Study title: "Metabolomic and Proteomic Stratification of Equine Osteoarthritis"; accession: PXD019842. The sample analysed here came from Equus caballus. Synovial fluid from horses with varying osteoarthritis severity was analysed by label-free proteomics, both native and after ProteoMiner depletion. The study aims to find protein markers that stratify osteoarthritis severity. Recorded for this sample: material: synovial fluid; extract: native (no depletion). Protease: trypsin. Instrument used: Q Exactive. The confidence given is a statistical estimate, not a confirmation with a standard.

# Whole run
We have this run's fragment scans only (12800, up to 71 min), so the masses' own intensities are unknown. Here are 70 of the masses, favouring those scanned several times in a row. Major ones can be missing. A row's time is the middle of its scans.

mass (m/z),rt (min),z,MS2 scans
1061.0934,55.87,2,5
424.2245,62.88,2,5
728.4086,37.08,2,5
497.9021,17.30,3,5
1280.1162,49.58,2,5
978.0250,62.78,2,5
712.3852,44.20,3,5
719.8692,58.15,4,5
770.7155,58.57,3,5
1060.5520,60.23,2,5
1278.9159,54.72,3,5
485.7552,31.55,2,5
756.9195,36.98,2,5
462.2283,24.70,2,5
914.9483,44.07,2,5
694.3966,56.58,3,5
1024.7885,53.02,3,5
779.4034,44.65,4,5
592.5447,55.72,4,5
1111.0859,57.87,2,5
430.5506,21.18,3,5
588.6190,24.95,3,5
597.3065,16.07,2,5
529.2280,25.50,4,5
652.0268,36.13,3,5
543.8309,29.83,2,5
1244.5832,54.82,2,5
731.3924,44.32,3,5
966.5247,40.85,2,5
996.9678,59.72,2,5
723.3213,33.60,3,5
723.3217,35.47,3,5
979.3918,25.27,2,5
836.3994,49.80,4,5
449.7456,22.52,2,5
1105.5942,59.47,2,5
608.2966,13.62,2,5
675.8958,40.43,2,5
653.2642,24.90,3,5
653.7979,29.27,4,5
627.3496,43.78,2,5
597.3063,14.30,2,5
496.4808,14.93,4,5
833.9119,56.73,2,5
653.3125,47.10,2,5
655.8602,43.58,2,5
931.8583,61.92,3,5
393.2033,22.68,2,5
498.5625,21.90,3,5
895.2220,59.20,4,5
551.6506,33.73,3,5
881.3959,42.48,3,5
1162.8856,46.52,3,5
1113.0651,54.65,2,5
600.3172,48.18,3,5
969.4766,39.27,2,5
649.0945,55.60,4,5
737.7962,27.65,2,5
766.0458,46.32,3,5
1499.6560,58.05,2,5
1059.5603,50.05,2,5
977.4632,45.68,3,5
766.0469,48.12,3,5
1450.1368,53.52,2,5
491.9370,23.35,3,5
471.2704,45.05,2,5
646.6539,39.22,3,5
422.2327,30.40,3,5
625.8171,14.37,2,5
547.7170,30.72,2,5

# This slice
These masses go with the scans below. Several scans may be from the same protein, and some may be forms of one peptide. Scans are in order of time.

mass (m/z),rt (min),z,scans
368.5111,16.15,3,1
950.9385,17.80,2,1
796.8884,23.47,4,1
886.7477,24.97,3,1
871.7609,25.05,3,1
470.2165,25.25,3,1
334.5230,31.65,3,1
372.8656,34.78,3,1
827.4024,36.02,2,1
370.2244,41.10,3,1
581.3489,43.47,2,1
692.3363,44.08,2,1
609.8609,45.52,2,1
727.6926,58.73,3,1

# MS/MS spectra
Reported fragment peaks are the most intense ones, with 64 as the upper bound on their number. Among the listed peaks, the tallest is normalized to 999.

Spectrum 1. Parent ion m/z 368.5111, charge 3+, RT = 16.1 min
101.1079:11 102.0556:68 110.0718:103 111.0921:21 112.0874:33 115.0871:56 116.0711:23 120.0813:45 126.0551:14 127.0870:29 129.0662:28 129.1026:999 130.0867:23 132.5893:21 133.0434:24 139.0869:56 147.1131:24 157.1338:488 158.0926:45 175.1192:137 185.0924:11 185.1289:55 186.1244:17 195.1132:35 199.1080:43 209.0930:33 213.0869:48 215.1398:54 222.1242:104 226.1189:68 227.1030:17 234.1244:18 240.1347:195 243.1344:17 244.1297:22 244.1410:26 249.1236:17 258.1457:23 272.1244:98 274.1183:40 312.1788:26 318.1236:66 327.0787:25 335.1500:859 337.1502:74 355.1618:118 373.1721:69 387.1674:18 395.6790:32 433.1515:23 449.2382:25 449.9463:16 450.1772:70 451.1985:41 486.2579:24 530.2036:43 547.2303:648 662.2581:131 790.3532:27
Putative peptide: ALEKDPDC[Carbamidomethyl]R
How sure: very strong
Alternative assignments: nothing close
Fragment matches:
101.1079 11 immonium K
102.0556 68 immonium E
110.0718 103 unknown
111.0921 21 unknown
112.0874 33 immonium R-NH3
115.0871 56 unknown
116.0711 23 unknown
120.0813 45 unknown
126.0551 14 unknown
127.0870 29 unknown
129.0662 28 unknown
129.1026 999 unknown
130.0867 23 unknown
132.5893 21 unknown
133.0434 24 immonium C(cam)
139.0869 56 unknown
147.1131 24 unknown
157.1338 488 a2+
158.0926 45 y1-NH3+
175.1192 137 y1+
185.0924 11 internal-DP-CO
185.1289 55 b2+
186.1244 17 unknown
195.1132 35 unknown
199.1080 43 unknown
209.0930 33 unknown
213.0869 48 internal-DP
215.1398 54 internal-LE-CO
222.1242 104 unknown
226.1189 68 unknown
227.1030 17 unknown
234.1244 18 unknown
240.1347 195 internal-EK-H2O
243.1344 17 internal-LE
244.1297 22 internal-KD
244.1410 26 unknown
249.1236 17 unknown
258.1457 23 internal-EK
272.1244 98 unknown
274.1183 40 y4++
312.1788 26 unknown
318.1236 66 y2-NH3+
327.0787 25 unknown
335.1500 859 y2+
337.1502 74 unknown
355.1618 118 internal-EKD-H2O
373.1721 69 internal-EKD
387.1674 18 y6-NH3++
395.6790 32 y6++
433.1515 23 y3-NH3+
449.2382 25 unknown
449.9463 16 unknown
450.1772 70 y3+
451.1985 41 y7-H2O++
486.2579 24 internal-LEKD
530.2036 43 y4-NH3+
547.2303 648 y4+
662.2581 131 y5+
790.3532 27 y6+

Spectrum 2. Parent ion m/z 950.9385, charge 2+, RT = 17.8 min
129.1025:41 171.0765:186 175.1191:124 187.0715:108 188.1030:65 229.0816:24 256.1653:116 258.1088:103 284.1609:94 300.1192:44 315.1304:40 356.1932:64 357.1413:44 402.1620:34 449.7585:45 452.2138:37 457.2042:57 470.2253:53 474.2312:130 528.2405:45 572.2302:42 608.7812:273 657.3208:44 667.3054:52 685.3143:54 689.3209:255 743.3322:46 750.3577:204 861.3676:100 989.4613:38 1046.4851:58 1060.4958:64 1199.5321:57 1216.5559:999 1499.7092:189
Putative peptide: GEAGSP[Oxidation]GIP[Oxidation]GGKGDSGAP[Oxidation]GER
How sure: moderate
Alternative assignments: nothing close
Fragment matches:
129.1025 41 unknown
171.0765 186 internal-P[Oxidation]G
175.1191 124 y1+
187.0715 108 b2+
188.1030 65 unknown
229.0816 24 unknown
256.1653 116 unknown
258.1088 103 b3+
284.1609 94 internal-P[Oxidation]GI
300.1192 44 internal-P[Oxidation]GE
315.1304 40 b4+
356.1932 64 internal-P[Oxidation]GGK
357.1413 44 unknown
402.1620 34 b5+
449.7585 45 unknown
452.2138 37 unknown
457.2042 57 y4-NH3+
470.2253 53 unknown
474.2312 130 y4+
528.2405 45 y5-NH3+
572.2302 42 b7+
608.7812 273 y13++
657.3208 44 a8+
667.3054 52 b8-H2O+
685.3143 54 b8+
689.3209 255 y7+
743.3322 46 unknown
750.3577 204 y16++
861.3676 100 y9+
989.4613 38 y10+
1046.4851 58 y11+
1060.4958 64 unknown
1199.5321 57 y13-NH3+
1216.5559 999 y13+
1499.7092 189 y16+

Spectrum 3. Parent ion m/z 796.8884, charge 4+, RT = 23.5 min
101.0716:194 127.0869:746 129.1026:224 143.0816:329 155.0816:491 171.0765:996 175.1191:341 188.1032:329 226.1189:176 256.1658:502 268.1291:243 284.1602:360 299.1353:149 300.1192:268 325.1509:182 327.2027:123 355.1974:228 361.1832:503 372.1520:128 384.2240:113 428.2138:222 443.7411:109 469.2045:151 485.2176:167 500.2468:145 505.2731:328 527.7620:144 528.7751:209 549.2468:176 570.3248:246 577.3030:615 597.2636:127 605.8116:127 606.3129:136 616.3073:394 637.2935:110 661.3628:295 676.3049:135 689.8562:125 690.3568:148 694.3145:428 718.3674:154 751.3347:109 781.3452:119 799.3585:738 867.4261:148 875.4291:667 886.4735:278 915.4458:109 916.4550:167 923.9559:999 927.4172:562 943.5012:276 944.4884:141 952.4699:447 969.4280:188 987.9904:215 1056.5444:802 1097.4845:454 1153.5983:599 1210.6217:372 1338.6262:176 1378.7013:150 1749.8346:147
Putative peptide: unknown

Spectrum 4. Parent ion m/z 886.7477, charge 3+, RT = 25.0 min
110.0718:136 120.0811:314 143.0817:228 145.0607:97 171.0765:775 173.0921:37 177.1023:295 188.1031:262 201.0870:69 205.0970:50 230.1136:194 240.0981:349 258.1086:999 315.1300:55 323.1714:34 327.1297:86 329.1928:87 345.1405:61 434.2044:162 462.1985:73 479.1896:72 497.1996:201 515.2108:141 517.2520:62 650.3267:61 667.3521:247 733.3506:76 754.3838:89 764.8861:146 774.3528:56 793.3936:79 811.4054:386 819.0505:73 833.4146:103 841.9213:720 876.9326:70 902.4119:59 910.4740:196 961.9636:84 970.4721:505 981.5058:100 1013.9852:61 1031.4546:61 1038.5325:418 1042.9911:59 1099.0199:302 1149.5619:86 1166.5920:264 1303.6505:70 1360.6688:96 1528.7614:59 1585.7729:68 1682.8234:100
Putative peptide: GFP[Oxidation]GSP[Oxidation]GSP[Oxidation]GSPGPAGHQGAVGSP[Oxidation]GPAGPR
How sure: moderate
Alternative assignments: nothing close
Fragment matches:
110.0718 136 immonium H
120.0811 314 immonium F
143.0817 228 internal-P[Oxidation]G-CO
145.0607 97 internal-GS
171.0765 775 internal-P[Oxidation]G
173.0921 37 internal-SP[Oxidation]-CO
177.1023 295 a2+
188.1031 262 unknown
201.0870 69 internal-SP[Oxidation]
205.0970 50 b2+
230.1136 194 unknown
240.0981 349 internal-P[Oxidation]GS-H2O
258.1086 999 internal-P[Oxidation]GS
315.1300 55 internal-GSP[Oxidation]G
323.1714 34 internal-PGPA
327.1297 86 unknown
329.1928 87 y3+
345.1405 61 internal-SP[Oxidation]GS
434.2044 162 a5+
462.1985 73 b5+
479.1896 72 unknown
497.1996 201 unknown
515.2108 141 internal-P[Oxidation]GSP[Oxidation]GS
517.2520 62 internal-PGPAGH
650.3267 61 y7-NH3+
667.3521 247 y7+
733.3506 76 unknown
754.3838 89 y8+
764.8861 146 y17++
774.3528 56 unknown
793.3936 79 y18++
811.4054 386 y9+
819.0505 73 unknown
833.4146 103 y19-NH3++
841.9213 720 y19++
876.9326 70 unknown
902.4119 59 unknown
910.4740 196 y10+
961.9636 84 y22-NH3++
970.4721 505 y22++
981.5058 100 y11+
1013.9852 61 y23++
1031.4546 61 unknown
1038.5325 418 y12+
1042.9911 59 unknown
1099.0199 302 y25++
1149.5619 86 y13-NH3+
1166.5920 264 y13+
1303.6505 70 y14+
1360.6688 96 y15+
1528.7614 59 y17+
1585.7729 68 y18+
1682.8234 100 y19+

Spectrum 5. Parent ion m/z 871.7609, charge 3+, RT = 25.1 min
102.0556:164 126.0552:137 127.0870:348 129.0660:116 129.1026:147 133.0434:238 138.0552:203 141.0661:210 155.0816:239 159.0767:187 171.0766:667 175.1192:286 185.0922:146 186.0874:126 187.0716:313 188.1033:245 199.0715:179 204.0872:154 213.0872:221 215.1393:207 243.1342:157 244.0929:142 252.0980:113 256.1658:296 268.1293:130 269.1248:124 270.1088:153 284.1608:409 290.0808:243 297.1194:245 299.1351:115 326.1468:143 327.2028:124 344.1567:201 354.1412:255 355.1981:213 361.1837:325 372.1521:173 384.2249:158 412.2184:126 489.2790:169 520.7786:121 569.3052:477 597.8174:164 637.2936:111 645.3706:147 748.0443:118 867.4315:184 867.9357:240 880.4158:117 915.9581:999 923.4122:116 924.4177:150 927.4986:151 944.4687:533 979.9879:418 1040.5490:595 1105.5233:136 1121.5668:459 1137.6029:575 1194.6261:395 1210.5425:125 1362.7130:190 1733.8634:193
Putative peptide: GEGGAP[Oxidation]GIAGPP[Oxidation]GGSGPAGPP[Oxidation]GPQGVKGER
How sure: moderate
Alternative assignments: nothing close
Fragment matches:
102.0556 164 immonium E
126.0552 137 unknown
127.0870 348 internal-GP-CO
129.0660 116 internal-GA
129.1026 147 unknown
133.0434 238 unknown
138.0552 203 unknown
141.0661 210 unknown
155.0816 239 internal-GP
159.0767 187 a2+
171.0766 667 internal-P[Oxidation]G
175.1192 286 y1+
185.0922 146 internal-AP[Oxidation]
186.0874 126 internal-QG
187.0716 313 b2+
188.1033 245 unknown
199.0715 179 unknown
204.0872 154 unknown
213.0872 221 unknown
215.1393 207 unknown
243.1342 157 unknown
244.0929 142 b3+
252.0980 113 unknown
256.1658 296 unknown
268.1293 130 internal-GPP[Oxidation]
269.1248 124 unknown
270.1088 153 unknown
284.1608 409 internal-P[Oxidation]GI
290.0808 243 unknown
297.1194 245 unknown
299.1351 115 internal-GGAP[Oxidation]
326.1468 143 unknown
327.2028 124 unknown
344.1567 201 y3-NH3+
354.1412 255 b5-H2O+
355.1981 213 internal-AP[Oxidation]GI
361.1837 325 y3+
372.1521 173 b5+
384.2249 158 unknown
412.2184 126 internal-P[Oxidation]GIAG
489.2790 169 y4+
520.7786 121 y10++
569.3052 477 y11++
597.8174 164 y12++
637.2936 111 b8-H2O+
645.3706 147 y6+
748.0443 118 unknown
867.4315 184 y19++
867.9357 240 y19++ M+1
880.4158 117 b11+
915.9581 999 y20++
923.4122 116 unknown
924.4177 150 unknown
927.4986 151 y9+
944.4687 533 y21++
979.9879 418 y22++
1040.5490 595 y10+
1105.5233 136 unknown
1121.5668 459 y25++
1137.6029 575 y11+
1194.6261 395 y12+
1210.5425 125 unknown
1362.7130 190 y14+
1733.8634 193 y19+

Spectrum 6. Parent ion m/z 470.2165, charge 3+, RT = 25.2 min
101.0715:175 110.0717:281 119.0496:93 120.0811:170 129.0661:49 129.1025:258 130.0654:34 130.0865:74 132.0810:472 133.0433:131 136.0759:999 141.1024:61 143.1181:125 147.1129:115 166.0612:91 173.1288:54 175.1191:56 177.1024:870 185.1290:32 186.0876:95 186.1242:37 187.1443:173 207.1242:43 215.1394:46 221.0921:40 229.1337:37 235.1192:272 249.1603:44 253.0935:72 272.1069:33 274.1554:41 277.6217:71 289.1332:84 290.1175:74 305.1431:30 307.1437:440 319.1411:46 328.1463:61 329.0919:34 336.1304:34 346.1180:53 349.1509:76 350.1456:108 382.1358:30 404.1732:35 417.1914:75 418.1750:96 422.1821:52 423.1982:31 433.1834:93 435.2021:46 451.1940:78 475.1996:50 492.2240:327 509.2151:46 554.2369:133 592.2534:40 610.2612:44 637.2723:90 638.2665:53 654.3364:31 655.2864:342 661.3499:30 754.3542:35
Putative peptide: [Carbamidomethyl]-FPHDTVYGQC[Carbamidomethyl]K
How sure: weak
Alternative assignments: FPH[Carbamidomethyl]DTVYGQC[Carbamidomethyl]K [very weak]
Same sequence; the site is what is uncertain.
Fragment matches under the best match:
101.0715 175 immonium Q
110.0717 281 immonium H
119.0496 93 unknown
120.0811 170 immonium F
129.0661 49 unknown
129.1025 258 y1-H2O+
130.0654 34 unknown
130.0865 74 y1-NH3+
132.0810 472 unknown
133.0433 131 immonium C(cam)
136.0759 999 immonium Y
141.1024 61 unknown
143.1181 125 unknown
147.1129 115 y1+
166.0612 91 unknown
173.1288 54 unknown
175.1191 56 unknown
177.1024 870 a1+
185.1290 32 unknown
186.0876 95 internal-GQ
186.1242 37 unknown
187.1443 173 unknown
207.1242 43 internal-PH-CO
215.1394 46 unknown
221.0921 40 internal-YG
229.1337 37 unknown
235.1192 272 internal-PH
249.1603 44 unknown
253.0935 72 internal-HD
272.1069 33 unknown
274.1554 41 a2+
277.6217 71 b4++
289.1332 84 y2-H2O+
290.1175 74 y2-NH3+
305.1431 30 unknown
307.1437 440 y2+
319.1411 46 b5-H2O++
328.1463 61 b5++
329.0919 34 unknown
336.1304 34 unknown
346.1180 53 internal-GQC[Carbamidomethyl]
349.1509 76 internal-YGQ
350.1456 108 internal-PHD
382.1358 30 unknown
404.1732 35 unknown
417.1914 75 y3-H2O+
418.1750 96 y3-NH3+
422.1821 52 unknown
423.1982 31 unknown
433.1834 93 unknown
435.2021 46 y3+
451.1940 78 internal-PHDT
475.1996 50 y4-NH3+
492.2240 327 y4+
509.2151 46 unknown
554.2369 133 b4+
592.2534 40 unknown
610.2612 44 unknown
637.2723 90 b5-H2O+
638.2665 53 y5-NH3+
654.3364 31 unknown
655.2864 342 b5+
661.3499 30 unknown
754.3542 35 b6+

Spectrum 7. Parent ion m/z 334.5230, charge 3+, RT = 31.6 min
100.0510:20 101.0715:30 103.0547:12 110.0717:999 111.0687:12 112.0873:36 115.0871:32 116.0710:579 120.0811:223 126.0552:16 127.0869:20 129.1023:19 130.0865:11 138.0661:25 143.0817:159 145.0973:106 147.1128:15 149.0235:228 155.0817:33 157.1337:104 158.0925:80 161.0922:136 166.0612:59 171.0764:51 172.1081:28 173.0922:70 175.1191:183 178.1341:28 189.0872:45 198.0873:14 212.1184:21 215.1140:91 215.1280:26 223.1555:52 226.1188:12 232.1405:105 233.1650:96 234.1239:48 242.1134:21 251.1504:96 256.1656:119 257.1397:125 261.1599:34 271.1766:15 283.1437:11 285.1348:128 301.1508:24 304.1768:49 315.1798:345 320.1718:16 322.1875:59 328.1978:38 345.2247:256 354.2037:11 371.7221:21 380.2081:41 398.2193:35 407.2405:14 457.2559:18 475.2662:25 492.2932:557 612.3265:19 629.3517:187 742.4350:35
Putative peptide: STALHFLGR
How sure: very strong
Alternative assignments: nothing close
Fragment matches:
100.0510 20 unknown
101.0715 30 unknown
103.0547 12 unknown
110.0717 999 immonium H
111.0687 12 unknown
112.0873 36 immonium R-NH3
115.0871 32 unknown
116.0710 579 unknown
120.0811 223 immonium F
126.0552 16 unknown
127.0869 20 unknown
129.1023 19 unknown
130.0865 11 unknown
138.0661 25 unknown
143.0817 159 unknown
145.0973 106 internal-TA-CO
147.1128 15 unknown
149.0235 228 unknown
155.0817 33 internal-TA-H2O
157.1337 104 unknown
158.0925 80 y1-NH3+
161.0922 136 a2+
166.0612 59 unknown
171.0764 51 b2-H2O+
172.1081 28 unknown
173.0922 70 internal-TA
175.1191 183 y1+
178.1341 28 unknown
189.0872 45 b2+
198.0873 14 unknown
212.1184 21 unknown
215.1140 91 y2-NH3+
215.1280 26 unknown
223.1555 52 internal-LH-CO
226.1188 12 unknown
232.1405 105 y2+
233.1650 96 internal-FL-CO
234.1239 48 unknown
242.1134 21 b3-H2O+
251.1504 96 internal-LH
256.1656 119 unknown
257.1397 125 internal-HF-CO
261.1599 34 internal-FL
271.1766 15 unknown
283.1437 11 unknown
285.1348 128 internal-HF
301.1508 24 unknown
304.1768 49 unknown
315.1798 345 y5++
320.1718 16 unknown
322.1875 59 internal-ALH
328.1978 38 y3-NH3+
345.2247 256 y3+
354.2037 11 unknown
371.7221 21 y6++
380.2081 41 unknown
398.2193 35 internal-LHF
407.2405 14 y7++
457.2559 18 unknown
475.2662 25 y4-NH3+
492.2932 557 y4+
612.3265 19 y5-NH3+
629.3517 187 y5+
742.4350 35 y6+

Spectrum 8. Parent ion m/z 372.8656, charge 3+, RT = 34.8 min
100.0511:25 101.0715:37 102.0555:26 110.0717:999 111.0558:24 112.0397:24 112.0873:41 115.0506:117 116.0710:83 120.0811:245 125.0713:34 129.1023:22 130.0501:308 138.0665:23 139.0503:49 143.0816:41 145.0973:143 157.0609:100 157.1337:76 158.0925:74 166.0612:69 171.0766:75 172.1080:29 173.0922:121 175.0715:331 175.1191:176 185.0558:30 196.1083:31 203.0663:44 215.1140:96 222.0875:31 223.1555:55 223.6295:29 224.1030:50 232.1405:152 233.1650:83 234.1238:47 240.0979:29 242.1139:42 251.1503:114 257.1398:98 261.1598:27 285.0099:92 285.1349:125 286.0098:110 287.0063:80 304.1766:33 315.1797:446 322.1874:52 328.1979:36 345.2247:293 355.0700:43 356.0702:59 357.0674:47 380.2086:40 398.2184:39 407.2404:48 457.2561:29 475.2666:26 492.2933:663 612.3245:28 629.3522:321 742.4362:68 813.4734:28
Compared with scan 7, the neutral mass is about 115.03 Da heavier. Recurring here: scan 7's y1+, y2+, y3+, y4+, y5+, y5++, y6+ and y7++.
Putative peptide: DSTALHFLGR
How sure: very strong
Alternative assignments: nothing close
Fragment matches:
100.0511 25 unknown
101.0715 37 unknown
102.0555 26 unknown
110.0717 999 immonium H
111.0558 24 unknown
112.0397 24 unknown
112.0873 41 immonium R-NH3
115.0506 117 unknown
116.0710 83 unknown
120.0811 245 immonium F
125.0713 34 unknown
129.1023 22 unknown
130.0501 308 unknown
138.0665 23 unknown
139.0503 49 unknown
143.0816 41 unknown
145.0973 143 internal-TA-CO
157.0609 100 unknown
157.1337 76 unknown
158.0925 74 y1-NH3+
166.0612 69 unknown
171.0766 75 unknown
172.1080 29 unknown
173.0922 121 internal-TA
175.0715 331 a2+
175.1191 176 y1+
185.0558 30 b2-H2O+
196.1083 31 unknown
203.0663 44 b2+
215.1140 96 y2-NH3+
222.0875 31 unknown
223.1555 55 internal-LH-CO
223.6295 29 unknown
224.1030 50 unknown
232.1405 152 y2+
233.1650 83 internal-FL-CO
234.1238 47 unknown
240.0979 29 unknown
242.1139 42 unknown
251.1503 114 internal-LH
257.1398 98 internal-HF-CO
261.1598 27 internal-FL
285.0099 92 unknown
285.1349 125 internal-HF
286.0098 110 unknown
287.0063 80 unknown
304.1766 33 unknown
315.1797 446 y5++
322.1874 52 internal-ALH
328.1979 36 y3-NH3+
345.2247 293 y3+
355.0700 43 unknown
356.0702 59 unknown
357.0674 47 unknown
380.2086 40 unknown
398.2184 39 internal-LHF
407.2404 48 y7++
457.2561 29 unknown
475.2666 26 y4-NH3+
492.2933 663 y4+
612.3245 28 y5-NH3+
629.3522 321 y5+
742.4362 68 y6+
813.4734 28 y7+

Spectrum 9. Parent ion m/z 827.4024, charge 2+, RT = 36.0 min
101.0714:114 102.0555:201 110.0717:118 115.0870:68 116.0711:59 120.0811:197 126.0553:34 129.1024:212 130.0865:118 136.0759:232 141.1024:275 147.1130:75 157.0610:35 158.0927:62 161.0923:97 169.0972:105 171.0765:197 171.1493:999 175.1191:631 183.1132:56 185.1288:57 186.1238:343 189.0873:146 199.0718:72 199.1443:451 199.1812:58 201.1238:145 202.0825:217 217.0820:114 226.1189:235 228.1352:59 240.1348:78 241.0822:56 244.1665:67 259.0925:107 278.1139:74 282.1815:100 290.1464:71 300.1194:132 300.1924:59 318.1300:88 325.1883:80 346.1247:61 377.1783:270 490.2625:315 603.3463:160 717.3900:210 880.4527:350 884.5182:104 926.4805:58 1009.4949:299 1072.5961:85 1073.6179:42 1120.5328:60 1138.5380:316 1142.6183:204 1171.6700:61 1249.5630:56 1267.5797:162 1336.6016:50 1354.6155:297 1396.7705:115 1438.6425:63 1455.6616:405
Putative peptide: VVTSEEEYNLLSDR
How sure: very strong
Alternative assignments: nothing close
Fragment matches:
101.0714 114 unknown
102.0555 201 immonium E
110.0717 118 unknown
115.0870 68 unknown
116.0711 59 unknown
120.0811 197 unknown
126.0553 34 unknown
129.1024 212 unknown
130.0865 118 unknown
136.0759 232 immonium Y
141.1024 275 unknown
147.1130 75 unknown
157.0610 35 unknown
158.0927 62 y1-NH3+
161.0923 97 internal-TS-CO
169.0972 105 unknown
171.0765 197 internal-TS-H2O
171.1493 999 a2+
175.1191 631 y1+
183.1132 56 internal-VT-H2O
185.1288 57 unknown
186.1238 343 unknown
189.0873 146 internal-TS
199.0718 72 internal-SE-H2O
199.1443 451 b2+
199.1812 58 unknown
201.1238 145 internal-VT
202.0825 217 unknown
217.0820 114 internal-SE
226.1189 235 unknown
228.1352 59 internal-NL
240.1348 78 unknown
241.0822 56 internal-EE-H2O
244.1665 67 unknown
259.0925 107 internal-EE
278.1139 74 internal-YN
282.1815 100 b3-H2O+
290.1464 71 y2+
300.1194 132 internal-TSE-H2O
300.1924 59 b3+
318.1300 88 internal-TSE
325.1883 80 unknown
346.1247 61 internal-SEE
377.1783 270 y3+
490.2625 315 y4+
603.3463 160 y5+
717.3900 210 y6+
880.4527 350 y7+
884.5182 104 unknown
926.4805 58 unknown
1009.4949 299 y8+
1072.5961 85 unknown
1073.6179 42 unknown
1120.5328 60 y9-H2O+
1138.5380 316 y9+
1142.6183 204 unknown
1171.6700 61 unknown
1249.5630 56 y10-H2O+
1267.5797 162 y10+
1336.6016 50 y11-H2O+
1354.6155 297 y11+
1396.7705 115 unknown
1438.6425 63 y12-NH3+
1455.6616 405 y12+

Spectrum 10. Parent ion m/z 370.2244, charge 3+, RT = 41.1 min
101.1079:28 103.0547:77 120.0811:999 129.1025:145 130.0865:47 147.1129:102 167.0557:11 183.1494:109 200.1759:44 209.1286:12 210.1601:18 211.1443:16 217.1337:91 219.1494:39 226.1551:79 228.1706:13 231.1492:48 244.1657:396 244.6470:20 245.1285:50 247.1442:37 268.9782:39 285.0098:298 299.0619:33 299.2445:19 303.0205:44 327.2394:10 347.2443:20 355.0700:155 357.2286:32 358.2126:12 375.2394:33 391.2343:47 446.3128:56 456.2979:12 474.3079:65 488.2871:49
Putative peptide: KVFVFPFPK
How sure: very strong
Alternative assignments: nothing close
Fragment matches:
101.1079 28 a1+
103.0547 77 unknown
120.0811 999 immonium F
129.1025 145 y1-H2O+
130.0865 47 y1-NH3+
147.1129 102 y1+
167.0557 11 unknown
183.1494 109 unknown
200.1759 44 a2+
209.1286 12 unknown
210.1601 18 b2-H2O+
211.1443 16 b2-NH3+
217.1337 91 internal-FP-CO
219.1494 39 internal-VF-CO
226.1551 79 y2-H2O+
228.1706 13 b2+
231.1492 48 unknown
244.1657 396 y2+
244.6470 20 y4++
245.1285 50 internal-FP
247.1442 37 internal-VF
268.9782 39 unknown
285.0098 298 unknown
299.0619 33 unknown
299.2445 19 unknown
303.0205 44 unknown
327.2394 10 unknown
347.2443 20 a3+
355.0700 155 unknown
357.2286 32 b3-H2O+
358.2126 12 b3-NH3+
375.2394 33 b3+
391.2343 47 y3+
446.3128 56 a4+
456.2979 12 b4-H2O+
474.3079 65 b4+
488.2871 49 y4+

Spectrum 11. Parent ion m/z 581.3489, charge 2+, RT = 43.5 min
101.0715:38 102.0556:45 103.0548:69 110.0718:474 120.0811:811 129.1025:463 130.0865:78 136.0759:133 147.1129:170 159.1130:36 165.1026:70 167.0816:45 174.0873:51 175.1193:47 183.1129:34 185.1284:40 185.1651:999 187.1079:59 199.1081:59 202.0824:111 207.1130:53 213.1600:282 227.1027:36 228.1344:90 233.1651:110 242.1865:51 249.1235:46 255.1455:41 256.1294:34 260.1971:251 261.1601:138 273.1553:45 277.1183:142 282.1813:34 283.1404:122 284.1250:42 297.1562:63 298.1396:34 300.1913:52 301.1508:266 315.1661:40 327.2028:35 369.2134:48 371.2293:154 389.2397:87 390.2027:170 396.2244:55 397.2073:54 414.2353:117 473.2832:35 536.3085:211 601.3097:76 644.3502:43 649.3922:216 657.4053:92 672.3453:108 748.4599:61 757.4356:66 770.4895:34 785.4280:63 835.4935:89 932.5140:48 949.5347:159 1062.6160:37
Putative peptide: VLNSVLFELK
How sure: very strong
Alternative assignments: nothing close
Fragment matches:
101.0715 38 unknown
102.0556 45 immonium E
103.0548 69 unknown
110.0718 474 unknown
120.0811 811 immonium F
129.1025 463 y1-H2O+
130.0865 78 y1-NH3+
136.0759 133 unknown
147.1129 170 y1+
159.1130 36 internal-SV-CO
165.1026 70 unknown
167.0816 45 unknown
174.0873 51 internal-NS-CO
175.1193 47 unknown
183.1129 34 unknown
185.1284 40 unknown
185.1651 999 a2+
187.1079 59 internal-SV
199.1081 59 unknown
202.0824 111 internal-NS
207.1130 53 unknown
213.1600 282 b2+
227.1027 36 unknown
228.1344 90 internal-LN
233.1651 110 internal-LF-CO
242.1865 51 y2-H2O+
249.1235 46 internal-FE-CO
255.1455 41 unknown
256.1294 34 unknown
260.1971 251 y2+
261.1601 138 internal-LF
273.1553 45 unknown
277.1183 142 internal-FE
282.1813 34 internal-SVL-H2O
283.1404 122 internal-NSV-H2O
284.1250 42 unknown
297.1562 63 internal-LNS-H2O
298.1396 34 unknown
300.1913 52 internal-SVL
301.1508 266 internal-NSV
315.1661 40 internal-LNS
327.2028 35 b3+
369.2134 48 unknown
371.2293 154 y3-H2O+
389.2397 87 y3+
390.2027 170 internal-LFE
396.2244 55 b4-H2O+
397.2073 54 b4-NH3+
414.2353 117 b4+
473.2832 35 unknown
536.3085 211 y4+
601.3097 76 unknown
644.3502 43 unknown
649.3922 216 y5+
657.4053 92 unknown
672.3453 108 unknown
748.4599 61 y6+
757.4356 66 unknown
770.4895 34 unknown
785.4280 63 unknown
835.4935 89 y7+
932.5140 48 y8-NH3+
949.5347 159 y8+
1062.6160 37 y9+

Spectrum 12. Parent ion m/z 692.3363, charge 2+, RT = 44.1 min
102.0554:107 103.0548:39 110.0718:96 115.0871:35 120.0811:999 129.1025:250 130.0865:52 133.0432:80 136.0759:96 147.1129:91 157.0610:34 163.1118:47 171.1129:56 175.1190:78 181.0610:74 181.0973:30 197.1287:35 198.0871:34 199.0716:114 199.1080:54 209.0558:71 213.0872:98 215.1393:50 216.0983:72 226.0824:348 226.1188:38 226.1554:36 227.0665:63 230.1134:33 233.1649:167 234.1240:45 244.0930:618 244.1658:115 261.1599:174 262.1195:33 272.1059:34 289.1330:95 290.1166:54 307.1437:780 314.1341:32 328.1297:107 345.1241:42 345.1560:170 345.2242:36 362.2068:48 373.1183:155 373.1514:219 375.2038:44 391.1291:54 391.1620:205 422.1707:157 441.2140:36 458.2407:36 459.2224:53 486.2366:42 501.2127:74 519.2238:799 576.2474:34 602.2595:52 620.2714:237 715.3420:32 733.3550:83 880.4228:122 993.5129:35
Putative peptide: ENFLFLTPDC[Carbamidomethyl]K
How sure: very strong
Alternative assignments: nothing close
Fragment matches:
102.0554 107 a1+
103.0548 39 unknown
110.0718 96 unknown
115.0871 35 unknown
120.0811 999 immonium F
129.1025 250 y1-H2O+
130.0865 52 y1-NH3+
133.0432 80 immonium C(cam)
136.0759 96 unknown
147.1129 91 y1+
157.0610 34 unknown
163.1118 47 unknown
171.1129 56 internal-TP-CO
175.1190 78 unknown
181.0610 74 unknown
181.0973 30 internal-TP-H2O
197.1287 35 internal-LT-H2O
198.0871 34 unknown
199.0716 114 unknown
199.1080 54 internal-TP
209.0558 71 unknown
213.0872 98 internal-PD
215.1393 50 internal-LT
216.0983 72 a2+
226.0824 348 b2-H2O+
226.1188 38 unknown
226.1554 36 unknown
227.0665 63 b2-NH3+
230.1134 33 unknown
233.1649 167 internal-FL-CO
234.1240 45 internal-NF-CO
244.0930 618 b2+
244.1658 115 unknown
261.1599 174 internal-FL
262.1195 33 internal-NF
272.1059 34 unknown
289.1330 95 y2-H2O+
290.1166 54 y2-NH3+
307.1437 780 y2+
314.1341 32 internal-TPD
328.1297 107 unknown
345.1241 42 unknown
345.1560 170 unknown
345.2242 36 unknown
362.2068 48 internal-FLT
373.1183 155 internal-PDC[Carbamidomethyl]
373.1514 219 b3-H2O+
375.2038 44 internal-NFL
391.1291 54 unknown
391.1620 205 b3+
422.1707 157 y3+
441.2140 36 unknown
458.2407 36 unknown
459.2224 53 unknown
486.2366 42 b4-H2O+
501.2127 74 y4-H2O+
519.2238 799 y4+
576.2474 34 unknown
602.2595 52 y5-H2O+
620.2714 237 y5+
715.3420 32 y6-H2O+
733.3550 83 y6+
880.4228 122 y7+
993.5129 35 y8+

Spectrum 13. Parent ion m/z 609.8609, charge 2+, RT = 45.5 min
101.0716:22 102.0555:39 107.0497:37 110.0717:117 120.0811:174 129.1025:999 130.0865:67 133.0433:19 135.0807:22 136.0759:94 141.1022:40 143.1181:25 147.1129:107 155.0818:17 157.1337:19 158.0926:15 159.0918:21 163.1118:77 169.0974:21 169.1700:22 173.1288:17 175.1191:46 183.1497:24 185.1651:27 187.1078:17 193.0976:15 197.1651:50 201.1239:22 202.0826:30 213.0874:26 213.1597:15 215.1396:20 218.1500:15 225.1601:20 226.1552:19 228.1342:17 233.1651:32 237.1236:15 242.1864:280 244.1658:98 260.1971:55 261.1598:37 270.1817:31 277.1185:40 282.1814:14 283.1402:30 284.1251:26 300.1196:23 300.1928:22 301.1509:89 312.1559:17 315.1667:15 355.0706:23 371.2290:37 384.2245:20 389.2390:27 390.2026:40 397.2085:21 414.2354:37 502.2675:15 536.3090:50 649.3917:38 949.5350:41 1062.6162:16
Against scan 11, the neutral mass is about 57.02 Da heavier. Recurring here: that scan's y1+, y2+, y3+, y4+, y5+, y8+ and y9+. Moved by the same mass: scan 11's b2+ to 270.18, b3+ to 384.22.
Putative peptide: [Carbamidomethyl]-VLNSVLFELK
How sure: strong
Alternative assignments: nothing close
Fragment matches:
101.0716 22 unknown
102.0555 39 immonium E
107.0497 37 unknown
110.0717 117 unknown
120.0811 174 immonium F
129.1025 999 a1+
130.0865 67 y1-NH3+
133.0433 19 unknown
135.0807 22 unknown
136.0759 94 unknown
141.1022 40 unknown
143.1181 25 unknown
147.1129 107 y1+
155.0818 17 unknown
157.1337 19 unknown
158.0926 15 unknown
159.0918 21 unknown
163.1118 77 unknown
169.0974 21 internal-SV-H2O
169.1700 22 unknown
173.1288 17 unknown
175.1191 46 unknown
183.1497 24 unknown
185.1651 27 internal-VL-CO
187.1078 17 internal-SV
193.0976 15 unknown
197.1651 50 unknown
201.1239 22 unknown
202.0826 30 internal-NS
213.0874 26 unknown
213.1597 15 internal-VL
215.1396 20 unknown
218.1500 15 unknown
225.1601 20 unknown
226.1552 19 unknown
228.1342 17 internal-LN
233.1651 32 internal-LF-CO
237.1236 15 unknown
242.1864 280 a2+
244.1658 98 unknown
260.1971 55 y2+
261.1598 37 internal-LF
270.1817 31 b2+
277.1185 40 internal-FE
282.1814 14 internal-SVL-H2O
283.1402 30 internal-NSV-H2O
284.1251 26 unknown
300.1196 23 unknown
300.1928 22 internal-SVL
301.1509 89 internal-NSV
312.1559 17 unknown
315.1667 15 internal-LNS
355.0706 23 unknown
371.2290 37 y3-H2O+
384.2245 20 b3+
389.2390 27 y3+
390.2026 40 internal-LFE
397.2085 21 unknown
414.2354 37 internal-LNSV
502.2675 15 unknown
536.3090 50 y4+
649.3917 38 y5+
949.5350 41 y8+
1062.6162 16 y9+

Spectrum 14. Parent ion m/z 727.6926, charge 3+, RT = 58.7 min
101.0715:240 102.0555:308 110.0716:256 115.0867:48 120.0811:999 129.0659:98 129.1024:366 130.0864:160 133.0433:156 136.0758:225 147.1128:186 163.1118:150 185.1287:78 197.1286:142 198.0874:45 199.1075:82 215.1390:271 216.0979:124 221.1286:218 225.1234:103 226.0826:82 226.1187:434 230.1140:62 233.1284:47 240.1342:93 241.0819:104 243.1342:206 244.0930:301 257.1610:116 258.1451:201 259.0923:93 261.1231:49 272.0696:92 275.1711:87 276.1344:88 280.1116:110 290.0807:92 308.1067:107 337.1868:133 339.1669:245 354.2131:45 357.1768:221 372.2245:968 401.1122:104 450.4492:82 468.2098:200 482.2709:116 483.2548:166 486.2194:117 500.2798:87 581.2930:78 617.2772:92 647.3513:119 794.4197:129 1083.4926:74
Putative peptide: ELNELVSAIEEC[Carbamidomethyl]FFQPQK
How sure: very strong
Alternative assignments: nothing close
Fragment matches:
101.0715 240 immonium Q
102.0555 308 a1+
110.0716 256 unknown
115.0867 48 unknown
120.0811 999 immonium F
129.0659 98 unknown
129.1024 366 y1-H2O+
130.0864 160 y1-NH3+
133.0433 156 immonium C(cam)
136.0758 225 unknown
147.1128 186 y1+
163.1118 150 unknown
185.1287 78 internal-AI
197.1286 142 unknown
198.0874 45 unknown
199.1075 82 unknown
215.1390 271 a2+
216.0979 124 internal-NE-CO
221.1286 218 unknown
225.1234 103 b2-H2O+
226.0826 82 internal-NE-H2O
226.1187 434 internal-QP
230.1140 62 unknown
233.1284 47 unknown
240.1342 93 unknown
241.0819 104 internal-EE-H2O
243.1342 206 b2+
244.0930 301 internal-NE
257.1610 116 y2-H2O+
258.1451 201 y2-NH3+
259.0923 93 internal-EE
261.1231 49 unknown
272.0696 92 internal-EC[Carbamidomethyl]-H2O
275.1711 87 y2+
276.1344 88 internal-FQ
280.1116 110 internal-C[Carbamidomethyl]F-CO
290.0807 92 internal-EC[Carbamidomethyl]
308.1067 107 internal-C[Carbamidomethyl]F
337.1868 133 unknown
339.1669 245 b3-H2O+
354.2131 45 y3-H2O+
357.1768 221 b3+
372.2245 968 y3+
401.1122 104 unknown
450.4492 82 unknown
468.2098 200 b4-H2O+
482.2709 116 y4-H2O+
483.2548 166 y4-NH3+
486.2194 117 b4+
500.2798 87 y4+
581.2930 78 b5-H2O+
617.2772 92 unknown
647.3513 119 y5+
794.4197 129 y6+
1083.4926 74 y8+

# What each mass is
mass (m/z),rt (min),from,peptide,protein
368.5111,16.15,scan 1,ALEKDPDC[Carbamidomethyl]R,LCP1
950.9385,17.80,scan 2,GEAGSP[Oxidation]GIP[Oxidation]GGKGDSGAP[Oxidation]GER (uncertain),"COL3A1, if the peptide is right"
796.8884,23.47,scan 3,unknown,-
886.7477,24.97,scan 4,GFP[Oxidation]GSP[Oxidation]GSP[Oxidation]GSPGPAGHQGAVGSP[Oxidation]GPAGPR (uncertain),"COL3A1, if the peptide is right"
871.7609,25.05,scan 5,GEGGAP[Oxidation]GIAGPP[Oxidation]GGSGPAGPP[Oxidation]GPQGVKGER (uncertain),"COL3A1, if the peptide is right"
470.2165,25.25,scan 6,[Carbamidomethyl]-FPHDTVYGQC[Carbamidomethyl]K (uncertain),"FETUB, if the peptide is right"
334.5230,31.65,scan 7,STALHFLGR,AGT
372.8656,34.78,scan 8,DSTALHFLGR,AGT
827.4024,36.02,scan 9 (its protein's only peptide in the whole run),VVTSEEEYNLLSDR,NIBAN1 (rests on one peptide)
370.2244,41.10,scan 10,KVFVFPFPK,FETUB
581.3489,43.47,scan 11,VLNSVLFELK,AGT
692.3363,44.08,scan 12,ENFLFLTPDC[Carbamidomethyl]K,KNG1
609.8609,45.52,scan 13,[Carbamidomethyl]-VLNSVLFELK,AGT
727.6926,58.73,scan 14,ELNELVSAIEEC[Carbamidomethyl]FFQPQK,PGM2

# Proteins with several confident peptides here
- Scans 7, 8, 11 and 13: 3 peptides of Angiotensinogen (AGT, F6W4R2). These scans cover residues 440-449 and 482-491 of its 499 residues.